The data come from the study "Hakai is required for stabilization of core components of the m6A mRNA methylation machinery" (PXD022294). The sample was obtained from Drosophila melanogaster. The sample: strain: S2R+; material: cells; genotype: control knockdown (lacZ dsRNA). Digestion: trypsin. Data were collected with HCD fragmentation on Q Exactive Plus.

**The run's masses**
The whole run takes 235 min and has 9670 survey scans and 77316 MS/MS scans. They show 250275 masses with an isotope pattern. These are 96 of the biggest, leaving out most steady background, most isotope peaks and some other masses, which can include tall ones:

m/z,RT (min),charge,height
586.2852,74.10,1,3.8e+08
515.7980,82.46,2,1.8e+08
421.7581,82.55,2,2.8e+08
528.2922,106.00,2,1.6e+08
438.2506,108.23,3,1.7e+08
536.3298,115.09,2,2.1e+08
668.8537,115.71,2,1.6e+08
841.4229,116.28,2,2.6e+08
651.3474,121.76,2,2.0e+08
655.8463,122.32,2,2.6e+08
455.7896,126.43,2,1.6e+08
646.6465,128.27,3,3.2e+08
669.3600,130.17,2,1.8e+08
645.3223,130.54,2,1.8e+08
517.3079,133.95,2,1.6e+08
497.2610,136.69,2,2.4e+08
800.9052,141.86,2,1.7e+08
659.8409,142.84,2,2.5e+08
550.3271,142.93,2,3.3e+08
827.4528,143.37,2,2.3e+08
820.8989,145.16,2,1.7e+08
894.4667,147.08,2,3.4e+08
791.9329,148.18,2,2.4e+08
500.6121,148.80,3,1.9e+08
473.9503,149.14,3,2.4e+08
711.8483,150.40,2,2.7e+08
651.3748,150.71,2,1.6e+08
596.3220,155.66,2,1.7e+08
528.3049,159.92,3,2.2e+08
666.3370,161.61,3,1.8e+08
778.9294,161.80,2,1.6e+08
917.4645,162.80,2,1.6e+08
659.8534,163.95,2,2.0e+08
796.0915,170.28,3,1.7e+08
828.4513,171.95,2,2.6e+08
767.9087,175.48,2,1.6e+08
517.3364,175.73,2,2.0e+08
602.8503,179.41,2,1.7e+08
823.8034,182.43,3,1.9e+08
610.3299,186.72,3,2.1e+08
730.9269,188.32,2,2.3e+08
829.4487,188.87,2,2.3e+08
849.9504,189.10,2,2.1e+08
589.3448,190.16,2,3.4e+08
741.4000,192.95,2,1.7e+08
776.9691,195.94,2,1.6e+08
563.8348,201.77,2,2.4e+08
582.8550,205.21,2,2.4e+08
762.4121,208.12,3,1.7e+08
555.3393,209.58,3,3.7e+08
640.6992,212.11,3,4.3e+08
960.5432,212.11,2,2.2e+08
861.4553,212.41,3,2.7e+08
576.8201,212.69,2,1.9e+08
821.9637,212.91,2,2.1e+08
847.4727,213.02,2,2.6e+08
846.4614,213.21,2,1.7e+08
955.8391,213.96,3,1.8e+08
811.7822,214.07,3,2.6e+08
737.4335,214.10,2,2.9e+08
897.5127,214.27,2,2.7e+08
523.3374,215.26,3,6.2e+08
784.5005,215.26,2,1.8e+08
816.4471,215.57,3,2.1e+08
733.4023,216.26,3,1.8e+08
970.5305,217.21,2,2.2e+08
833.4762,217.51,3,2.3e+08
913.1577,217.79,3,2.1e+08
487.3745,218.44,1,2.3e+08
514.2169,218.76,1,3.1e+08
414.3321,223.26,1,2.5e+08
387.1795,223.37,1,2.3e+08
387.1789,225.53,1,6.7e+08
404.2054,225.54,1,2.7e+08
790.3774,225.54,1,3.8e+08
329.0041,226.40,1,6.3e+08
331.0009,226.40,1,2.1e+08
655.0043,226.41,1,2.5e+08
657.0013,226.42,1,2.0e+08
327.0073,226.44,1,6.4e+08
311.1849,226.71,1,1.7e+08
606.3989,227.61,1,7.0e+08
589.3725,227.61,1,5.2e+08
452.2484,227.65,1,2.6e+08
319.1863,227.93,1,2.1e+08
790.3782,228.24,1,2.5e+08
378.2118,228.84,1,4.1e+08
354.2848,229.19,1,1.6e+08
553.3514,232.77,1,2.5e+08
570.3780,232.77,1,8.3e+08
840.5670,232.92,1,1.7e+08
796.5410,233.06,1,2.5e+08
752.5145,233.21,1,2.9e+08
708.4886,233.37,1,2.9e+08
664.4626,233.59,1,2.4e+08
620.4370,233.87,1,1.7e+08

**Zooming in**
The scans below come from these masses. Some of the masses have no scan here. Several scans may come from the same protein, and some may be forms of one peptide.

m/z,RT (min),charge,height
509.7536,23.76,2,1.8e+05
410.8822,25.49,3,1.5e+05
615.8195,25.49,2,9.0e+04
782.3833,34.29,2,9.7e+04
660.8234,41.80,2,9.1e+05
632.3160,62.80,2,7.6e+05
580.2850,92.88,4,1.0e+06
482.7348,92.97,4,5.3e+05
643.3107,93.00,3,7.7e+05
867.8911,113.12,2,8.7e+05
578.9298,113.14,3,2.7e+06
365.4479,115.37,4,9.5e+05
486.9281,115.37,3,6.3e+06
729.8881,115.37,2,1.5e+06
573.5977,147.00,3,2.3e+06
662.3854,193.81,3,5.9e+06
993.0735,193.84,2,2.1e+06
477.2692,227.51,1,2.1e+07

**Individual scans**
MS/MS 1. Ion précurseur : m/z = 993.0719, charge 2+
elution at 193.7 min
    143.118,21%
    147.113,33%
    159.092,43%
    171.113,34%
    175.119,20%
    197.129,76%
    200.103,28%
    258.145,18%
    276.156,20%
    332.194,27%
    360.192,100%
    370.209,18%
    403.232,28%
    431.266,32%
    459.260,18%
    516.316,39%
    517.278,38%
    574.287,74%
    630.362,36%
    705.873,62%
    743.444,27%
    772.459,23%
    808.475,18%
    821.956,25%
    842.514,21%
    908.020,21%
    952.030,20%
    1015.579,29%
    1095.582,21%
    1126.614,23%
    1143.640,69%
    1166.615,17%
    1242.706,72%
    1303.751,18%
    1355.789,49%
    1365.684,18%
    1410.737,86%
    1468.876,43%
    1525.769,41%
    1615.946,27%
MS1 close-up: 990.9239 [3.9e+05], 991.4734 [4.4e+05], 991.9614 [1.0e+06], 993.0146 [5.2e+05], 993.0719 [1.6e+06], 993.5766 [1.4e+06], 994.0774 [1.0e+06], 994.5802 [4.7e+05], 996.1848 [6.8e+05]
Proposed peptide: AVAQFLLVQEELKLANAK - 0.99
Source protein: Dilute class unconventional myosin, isoform C (didum, A1Z6Z8)
Peak identities:
147.113 y1
332.194 y3
403.232 y4
516.316 y5
1015.579 y9
1143.640 y10
1242.706 y11
1355.789 y12
1468.876 y13
1615.946 y14
808.475 y14²⁺
908.020 y16²⁺
171.113 b2
370.209 b4
517.278 b5
630.362 b6
743.444 b7
842.514 b8
1126.614 y10-NH3
143.118 a2
200.103 int(AQ)

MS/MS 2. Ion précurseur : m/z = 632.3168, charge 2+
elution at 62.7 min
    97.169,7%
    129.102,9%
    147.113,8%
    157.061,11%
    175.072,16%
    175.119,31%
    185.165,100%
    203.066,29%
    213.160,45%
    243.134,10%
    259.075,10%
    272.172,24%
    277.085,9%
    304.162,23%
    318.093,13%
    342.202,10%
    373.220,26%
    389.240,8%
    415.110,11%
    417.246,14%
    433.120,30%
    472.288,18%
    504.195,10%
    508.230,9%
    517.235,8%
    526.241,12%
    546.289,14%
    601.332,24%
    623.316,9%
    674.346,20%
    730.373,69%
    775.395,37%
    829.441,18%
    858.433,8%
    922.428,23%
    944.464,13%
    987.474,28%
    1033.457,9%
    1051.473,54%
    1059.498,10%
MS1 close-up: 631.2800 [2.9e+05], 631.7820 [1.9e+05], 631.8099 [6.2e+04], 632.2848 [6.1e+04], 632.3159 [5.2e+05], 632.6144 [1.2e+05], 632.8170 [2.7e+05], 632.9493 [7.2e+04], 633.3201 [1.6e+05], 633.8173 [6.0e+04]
Proposed peptide: LVEM(ox)TQEIER - 0.99
Source protein: Dilute class unconventional myosin, isoform C (didum, A1Z6Z8)
Peak identities:
175.119 y1
304.162 y2
417.246 y3
546.289 y4
674.346 y5
775.395 y6
922.428 y7
1051.473 y8
526.241 y8²⁺
213.160 b2
342.202 b3
858.433 y7-CH4SO
987.474 y8-CH4SO
1033.457 y8-H2O
517.235 y8-H2O²⁺
185.165 a2
623.316 parent-H2O²⁺
243.134 int(EI)
259.075 int(EM(ox)-H2O)
277.085 int(EM(ox))

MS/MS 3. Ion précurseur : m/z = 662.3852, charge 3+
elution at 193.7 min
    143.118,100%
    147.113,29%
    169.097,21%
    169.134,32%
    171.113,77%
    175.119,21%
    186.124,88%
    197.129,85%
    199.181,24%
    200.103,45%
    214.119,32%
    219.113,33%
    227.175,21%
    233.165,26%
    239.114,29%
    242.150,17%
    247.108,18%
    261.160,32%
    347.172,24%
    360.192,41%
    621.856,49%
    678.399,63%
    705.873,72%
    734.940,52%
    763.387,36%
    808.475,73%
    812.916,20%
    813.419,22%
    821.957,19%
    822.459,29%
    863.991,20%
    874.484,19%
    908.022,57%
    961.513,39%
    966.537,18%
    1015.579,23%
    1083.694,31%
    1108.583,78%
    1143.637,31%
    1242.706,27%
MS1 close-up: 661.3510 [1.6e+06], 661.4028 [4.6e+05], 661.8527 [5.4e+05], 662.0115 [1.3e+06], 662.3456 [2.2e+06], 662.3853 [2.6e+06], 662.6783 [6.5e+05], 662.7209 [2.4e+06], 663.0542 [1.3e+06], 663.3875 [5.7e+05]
Same neutral mass as scan 1, in a different charge state and at about the same time. Recurring here: scan 1's b2, y1, y9, y10, y11, y14²⁺ and y16²⁺.
Proposed peptide: AVAQFLLVQEELKLANAK - 0.99
Source protein: Dilute class unconventional myosin, isoform C (didum, A1Z6Z8)
Peak identities:
147.113 y1
1015.579 y9
1143.637 y10
1242.706 y11
621.856 y11²⁺
678.399 y12²⁺
734.940 y13²⁺
808.475 y14²⁺
908.022 y16²⁺
171.113 b2
242.150 b3
863.991 y15-NH3²⁺
143.118 a2
347.172 int(AQF)

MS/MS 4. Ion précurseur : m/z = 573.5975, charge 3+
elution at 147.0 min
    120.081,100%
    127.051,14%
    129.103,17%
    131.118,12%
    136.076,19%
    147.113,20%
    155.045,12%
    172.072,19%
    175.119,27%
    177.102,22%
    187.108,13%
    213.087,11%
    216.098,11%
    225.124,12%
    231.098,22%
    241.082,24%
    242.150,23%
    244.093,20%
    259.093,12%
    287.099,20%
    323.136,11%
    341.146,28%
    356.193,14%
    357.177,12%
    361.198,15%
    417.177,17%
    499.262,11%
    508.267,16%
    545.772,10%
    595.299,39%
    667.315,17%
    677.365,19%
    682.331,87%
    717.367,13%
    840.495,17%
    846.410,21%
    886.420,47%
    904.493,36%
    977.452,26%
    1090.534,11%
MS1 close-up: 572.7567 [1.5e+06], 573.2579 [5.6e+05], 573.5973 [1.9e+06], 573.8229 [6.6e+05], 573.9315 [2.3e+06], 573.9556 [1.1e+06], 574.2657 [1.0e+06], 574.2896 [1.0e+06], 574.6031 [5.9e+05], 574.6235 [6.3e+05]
Proposed peptide: GNDVNELMEAFHSQK - 0.99
Source protein: Dilute class unconventional myosin, isoform C (didum, A1Z6Z8)
Peak identities:
147.113 y1
499.262 y4
717.367 y6
846.410 y7
977.452 y8
1090.534 y9
545.772 y9²⁺
667.315 y11²⁺
172.072 b2
287.099 b3
129.103 y1-H2O
155.045 b2-NH3
357.177 int(NEL)
120.081 imm F

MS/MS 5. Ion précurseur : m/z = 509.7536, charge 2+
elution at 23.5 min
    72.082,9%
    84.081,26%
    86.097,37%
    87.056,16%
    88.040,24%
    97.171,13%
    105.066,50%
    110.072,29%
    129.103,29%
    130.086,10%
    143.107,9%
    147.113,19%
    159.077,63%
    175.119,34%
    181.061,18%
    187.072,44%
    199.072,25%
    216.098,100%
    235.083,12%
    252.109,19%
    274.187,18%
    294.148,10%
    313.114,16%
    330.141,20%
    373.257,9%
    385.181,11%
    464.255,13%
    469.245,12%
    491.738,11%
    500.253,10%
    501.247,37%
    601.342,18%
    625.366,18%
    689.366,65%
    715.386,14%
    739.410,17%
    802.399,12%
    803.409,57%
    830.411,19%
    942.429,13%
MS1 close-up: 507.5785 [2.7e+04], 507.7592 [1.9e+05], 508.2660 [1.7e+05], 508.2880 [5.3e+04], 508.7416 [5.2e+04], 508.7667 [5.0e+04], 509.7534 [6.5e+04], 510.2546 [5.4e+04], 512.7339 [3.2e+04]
Proposed peptide: SQNPQGLM(ox)K - 0.99
Source protein: Dilute class unconventional myosin, isoform C (didum, A1Z6Z8)
Peak identities:
147.113 y1
294.148 y2
464.255 y4
689.366 y6
803.409 y7
216.098 b2
330.141 b3
129.103 y1-H2O
130.086 y1-NH3
625.366 y6-CH4SO
739.410 y7-CH4SO
199.072 b2-NH3
313.114 b3-NH3
84.081 imm K-NH3
86.097 imm L/I
87.056 imm N
Looks chimeric with: DADNGGNVVR, 2+, precursor 508.74. Ions: y1 175.119, b2 187.072, y2 274.187, y3 373.257, y6 601.342, y7 715.386, y8 830.411

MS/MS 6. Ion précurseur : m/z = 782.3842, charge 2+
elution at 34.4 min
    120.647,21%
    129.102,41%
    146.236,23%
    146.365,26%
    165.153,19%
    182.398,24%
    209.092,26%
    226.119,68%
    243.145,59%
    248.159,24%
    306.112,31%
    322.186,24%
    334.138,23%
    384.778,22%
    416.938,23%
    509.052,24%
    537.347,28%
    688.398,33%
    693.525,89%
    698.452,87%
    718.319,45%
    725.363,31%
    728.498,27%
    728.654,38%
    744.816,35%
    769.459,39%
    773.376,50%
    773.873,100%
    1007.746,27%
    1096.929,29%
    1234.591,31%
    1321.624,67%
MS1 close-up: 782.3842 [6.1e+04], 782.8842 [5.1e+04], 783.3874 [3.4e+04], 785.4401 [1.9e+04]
Proposed peptide: NKSN(deam)GTSADVGANVTK - 0.80
Source protein: Dilute class unconventional myosin, isoform C (didum, A1Z6Z8), if the peptide is right
Peak identities:
248.159 y2
688.398 y7
1234.591 y13
1321.624 y14
725.363 y15²⁺
243.145 b2
129.102 y1-H2O
226.119 b2-NH3
773.376 parent-H2O²⁺
773.873 parent-NH3²⁺

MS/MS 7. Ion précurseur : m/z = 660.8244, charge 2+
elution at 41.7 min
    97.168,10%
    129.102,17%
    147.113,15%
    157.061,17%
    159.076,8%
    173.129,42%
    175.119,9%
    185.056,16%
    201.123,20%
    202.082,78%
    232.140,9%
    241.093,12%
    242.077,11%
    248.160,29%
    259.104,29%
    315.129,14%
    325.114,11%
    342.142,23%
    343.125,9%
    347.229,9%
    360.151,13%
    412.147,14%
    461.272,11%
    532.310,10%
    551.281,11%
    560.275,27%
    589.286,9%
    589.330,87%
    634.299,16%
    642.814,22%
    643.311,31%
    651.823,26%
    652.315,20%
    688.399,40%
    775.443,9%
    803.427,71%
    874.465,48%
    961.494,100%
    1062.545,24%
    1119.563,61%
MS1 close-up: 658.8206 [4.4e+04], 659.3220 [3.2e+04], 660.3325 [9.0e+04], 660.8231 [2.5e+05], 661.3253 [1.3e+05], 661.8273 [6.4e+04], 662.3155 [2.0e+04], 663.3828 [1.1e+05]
Proposed peptide: SNGTSADVGANVTK - 0.99
Source protein: Dilute class unconventional myosin, isoform C (didum, A1Z6Z8)
Peak identities:
147.113 y1
248.160 y2
347.229 y3
461.272 y4
532.310 y5
589.330 y6
688.399 y7
803.427 y8
874.465 y9
961.494 y10
1062.545 y11
1119.563 y12
202.082 b2
259.104 b3
360.151 b4
129.102 y1-H2O
551.281 y12-H2O²⁺
185.056 b2-NH3
241.093 b3-H2O
242.077 b3-NH3
342.142 b4-H2O
343.125 b4-NH3
651.823 parent-H2O²⁺
652.315 parent-NH3²⁺
159.076 int(GT)
173.129 int(VT-CO)
201.123 int(VT)

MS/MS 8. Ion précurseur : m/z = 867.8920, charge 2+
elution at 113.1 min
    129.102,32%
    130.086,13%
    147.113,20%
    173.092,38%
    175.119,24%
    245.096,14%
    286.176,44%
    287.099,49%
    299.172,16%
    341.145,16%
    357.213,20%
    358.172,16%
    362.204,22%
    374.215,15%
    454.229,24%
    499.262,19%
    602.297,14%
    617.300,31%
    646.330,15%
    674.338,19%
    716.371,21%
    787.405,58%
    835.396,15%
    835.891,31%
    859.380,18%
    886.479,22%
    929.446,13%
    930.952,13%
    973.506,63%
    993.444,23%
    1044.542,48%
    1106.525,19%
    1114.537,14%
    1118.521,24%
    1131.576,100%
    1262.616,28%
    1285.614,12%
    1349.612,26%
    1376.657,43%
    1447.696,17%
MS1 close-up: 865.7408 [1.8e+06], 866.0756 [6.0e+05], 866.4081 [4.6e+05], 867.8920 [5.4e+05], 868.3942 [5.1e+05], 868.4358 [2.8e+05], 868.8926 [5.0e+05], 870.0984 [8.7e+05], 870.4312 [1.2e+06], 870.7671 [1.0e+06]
Relative to scan 4, this peptide measures about 16.00 Da heavier. Recurring here: scan 4's b3, y1 and y4. Shifted by that mass: that scan's y8 to 993.444, y9 to 1106.525.
Proposed peptide: GNDVNELM(ox)EAFHSQK - 0.99
Source protein: Dilute class unconventional myosin, isoform C (didum, A1Z6Z8)
Peak identities:
147.113 y1
362.204 y3
499.262 y4
646.330 y5
993.444 y8
1106.525 y9
1349.612 y11
287.099 b3
129.102 y1-H2O
130.086 y1-NH3
929.446 y8-CH4SO
1285.614 y11-CH4SO
835.891 parent-CH4SO²⁺
859.380 parent-NH3²⁺

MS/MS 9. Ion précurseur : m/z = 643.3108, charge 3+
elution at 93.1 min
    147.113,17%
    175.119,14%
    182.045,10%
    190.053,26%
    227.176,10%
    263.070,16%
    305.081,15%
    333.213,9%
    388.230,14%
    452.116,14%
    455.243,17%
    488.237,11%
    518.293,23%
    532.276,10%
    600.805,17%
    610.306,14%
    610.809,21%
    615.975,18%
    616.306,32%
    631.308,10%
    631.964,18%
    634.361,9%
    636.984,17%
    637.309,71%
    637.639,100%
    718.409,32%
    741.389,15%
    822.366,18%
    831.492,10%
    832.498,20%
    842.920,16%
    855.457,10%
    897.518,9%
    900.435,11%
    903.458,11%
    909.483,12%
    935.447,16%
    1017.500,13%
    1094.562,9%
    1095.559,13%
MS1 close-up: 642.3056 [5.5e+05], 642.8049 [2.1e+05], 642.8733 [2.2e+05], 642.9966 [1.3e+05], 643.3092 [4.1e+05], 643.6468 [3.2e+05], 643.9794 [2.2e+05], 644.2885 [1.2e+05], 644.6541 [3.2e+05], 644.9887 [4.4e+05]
Proposed peptide: QDGGQLEHKIEEEM(ox)IR - 0.90
Source protein: Dilute class unconventional myosin, isoform C (didum, A1Z6Z8)
Peak identities:
175.119 y1
822.366 y6
935.447 y7
532.276 y8²⁺
600.805 y9²⁺
842.920 y14²⁺
900.435 y15²⁺
488.237 b9-H2O²⁺
637.309 parent-H2O³⁺
637.639 parent-NH3³⁺

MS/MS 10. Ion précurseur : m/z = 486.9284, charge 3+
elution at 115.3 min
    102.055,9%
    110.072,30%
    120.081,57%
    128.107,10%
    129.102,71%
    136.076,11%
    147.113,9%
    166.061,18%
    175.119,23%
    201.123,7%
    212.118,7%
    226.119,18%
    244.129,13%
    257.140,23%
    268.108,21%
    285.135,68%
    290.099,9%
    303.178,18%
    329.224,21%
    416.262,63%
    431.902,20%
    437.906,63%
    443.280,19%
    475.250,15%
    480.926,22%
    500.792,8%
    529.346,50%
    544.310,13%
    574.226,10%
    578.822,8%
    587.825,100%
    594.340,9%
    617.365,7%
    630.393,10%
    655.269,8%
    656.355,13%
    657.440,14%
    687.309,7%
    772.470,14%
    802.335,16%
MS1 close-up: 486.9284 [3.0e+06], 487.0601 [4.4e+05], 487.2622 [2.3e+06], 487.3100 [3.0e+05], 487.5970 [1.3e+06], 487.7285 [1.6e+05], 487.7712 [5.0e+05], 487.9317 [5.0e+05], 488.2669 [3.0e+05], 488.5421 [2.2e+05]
Proposed peptide: FHSSDLDKILQR - 0.99
Source protein: Dilute class unconventional myosin, isoform C (didum, A1Z6Z8)
Peak identities:
175.119 y1
303.178 y2
416.262 y3
529.346 y4
657.440 y5
329.224 y5²⁺
772.470 y6
443.280 y7²⁺
500.792 y8²⁺
544.310 y9²⁺
587.825 y10²⁺
656.355 y11²⁺
437.906 y11³⁺
285.135 b2
574.226 b5
687.309 b6
802.335 b7
578.822 y10-H2O²⁺
257.140 a2
480.926 parent-H2O³⁺
244.129 int(DK)
290.099 int(SSD)
110.072 imm H
120.081 imm F

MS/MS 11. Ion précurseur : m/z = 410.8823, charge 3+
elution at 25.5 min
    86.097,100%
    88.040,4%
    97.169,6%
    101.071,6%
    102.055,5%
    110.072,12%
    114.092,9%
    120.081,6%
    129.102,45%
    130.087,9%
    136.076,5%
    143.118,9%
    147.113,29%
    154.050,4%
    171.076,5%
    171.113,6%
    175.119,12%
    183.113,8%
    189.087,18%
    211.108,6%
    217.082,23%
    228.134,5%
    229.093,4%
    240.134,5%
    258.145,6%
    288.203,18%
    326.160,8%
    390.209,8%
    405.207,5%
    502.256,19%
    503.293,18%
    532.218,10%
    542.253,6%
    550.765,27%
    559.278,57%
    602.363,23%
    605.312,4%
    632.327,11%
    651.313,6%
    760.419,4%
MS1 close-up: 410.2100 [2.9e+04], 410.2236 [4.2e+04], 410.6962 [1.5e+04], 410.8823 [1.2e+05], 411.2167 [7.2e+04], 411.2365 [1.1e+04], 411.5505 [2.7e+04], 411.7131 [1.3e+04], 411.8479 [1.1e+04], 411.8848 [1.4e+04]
Proposed peptide: LNNEKDELQK - 0.99
Source protein: Dilute class unconventional myosin, isoform C (didum, A1Z6Z8)
Peak identities:
147.113 y1
632.327 y5
760.419 y6
502.256 y8²⁺
559.278 y9²⁺
228.134 b2
129.102 y1-H2O
130.087 y1-NH3
258.145 y2-NH3
550.765 y9-NH3²⁺
211.108 b2-NH3
405.207 parent-NH3³⁺
229.093 int(NN)
86.097 imm L/I
88.040 imm D
101.071 imm Q
102.055 imm E

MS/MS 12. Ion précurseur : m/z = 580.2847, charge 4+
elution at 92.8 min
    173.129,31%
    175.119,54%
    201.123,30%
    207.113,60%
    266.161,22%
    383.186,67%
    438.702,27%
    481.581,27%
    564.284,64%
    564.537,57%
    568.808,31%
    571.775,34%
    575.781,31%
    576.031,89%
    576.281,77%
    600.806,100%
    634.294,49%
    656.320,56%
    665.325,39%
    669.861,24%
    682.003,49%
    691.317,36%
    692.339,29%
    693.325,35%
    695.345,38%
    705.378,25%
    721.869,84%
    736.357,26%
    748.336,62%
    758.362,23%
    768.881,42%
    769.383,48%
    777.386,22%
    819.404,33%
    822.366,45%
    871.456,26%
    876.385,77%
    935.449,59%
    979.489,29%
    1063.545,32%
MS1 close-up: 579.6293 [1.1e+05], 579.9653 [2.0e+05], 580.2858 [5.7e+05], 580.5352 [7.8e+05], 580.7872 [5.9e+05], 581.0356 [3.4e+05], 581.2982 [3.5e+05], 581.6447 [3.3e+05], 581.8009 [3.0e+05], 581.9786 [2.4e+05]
Against scan 9, the neutral mass is about 390.20 Da heavier. Shared peaks include scan 9's y1, y6, y7 and y9²⁺.
Proposed peptide: AYRQDGGQLEHKIEEEM(ox)IR - 0.99
Source protein: Dilute class unconventional myosin, isoform C (didum, A1Z6Z8)
Peak identities:
175.119 y1
564.284 y4
693.325 y5
822.366 y6
935.449 y7
1063.545 y8
600.806 y9²⁺
665.325 y10²⁺
721.869 y11²⁺
481.581 y11³⁺
695.345 y17³⁺
634.294 b5
691.317 b6
748.336 b7
438.702 b8²⁺
692.339 b12²⁺
871.456 y7-CH4SO
568.808 y9-CH4SO²⁺
656.320 y10-H2O²⁺
777.386 y12-NH3²⁺
207.113 a2
575.781 parent-H2O⁴⁺
576.031 parent-NH3⁴⁺
266.161 int(HK)
576.281 parent-NH3⁴⁺ isotope

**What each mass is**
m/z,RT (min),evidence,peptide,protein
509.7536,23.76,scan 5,SQNPQGLM(ox)K,didum
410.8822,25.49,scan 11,LNNEKDELQK,didum
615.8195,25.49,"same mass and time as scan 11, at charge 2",LNNEKDELQK,didum
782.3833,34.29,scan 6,NKSN(deam)GTSADVGANVTK (uncertain),"didum, if the peptide is right"
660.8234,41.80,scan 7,SNGTSADVGANVTK,didum
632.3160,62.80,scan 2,LVEM(ox)TQEIER,didum
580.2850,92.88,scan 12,AYRQDGGQLEHKIEEEM(ox)IR,didum
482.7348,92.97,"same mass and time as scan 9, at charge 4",QDGGQLEHKIEEEM(ox)IR,didum
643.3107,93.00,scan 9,QDGGQLEHKIEEEM(ox)IR,didum
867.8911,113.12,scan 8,GNDVNELM(ox)EAFHSQK,didum
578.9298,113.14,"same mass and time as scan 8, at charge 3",GNDVNELM(ox)EAFHSQK,didum
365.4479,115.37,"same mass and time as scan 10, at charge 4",FHSSDLDKILQR,didum
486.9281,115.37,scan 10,FHSSDLDKILQR,didum
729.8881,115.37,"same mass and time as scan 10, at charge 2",FHSSDLDKILQR,didum
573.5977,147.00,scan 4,GNDVNELMEAFHSQK,didum
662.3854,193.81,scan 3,AVAQFLLVQEELKLANAK,didum
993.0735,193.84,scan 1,AVAQFLLVQEELKLANAK,didum
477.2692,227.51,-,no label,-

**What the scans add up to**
- Scans 1, 2, 3, 4, 5, 7, 8, 9, 10, 11 and 12: 9 peptides of Dilute class unconventional myosin, isoform C (didum, A1Z6Z8). These scans cover residues 1269-1283, 1304-1323, 1354-1371, 1374-1392, 1395-1408 and 1411-1431 of its 1800 residues. Scan 6 may belong here too.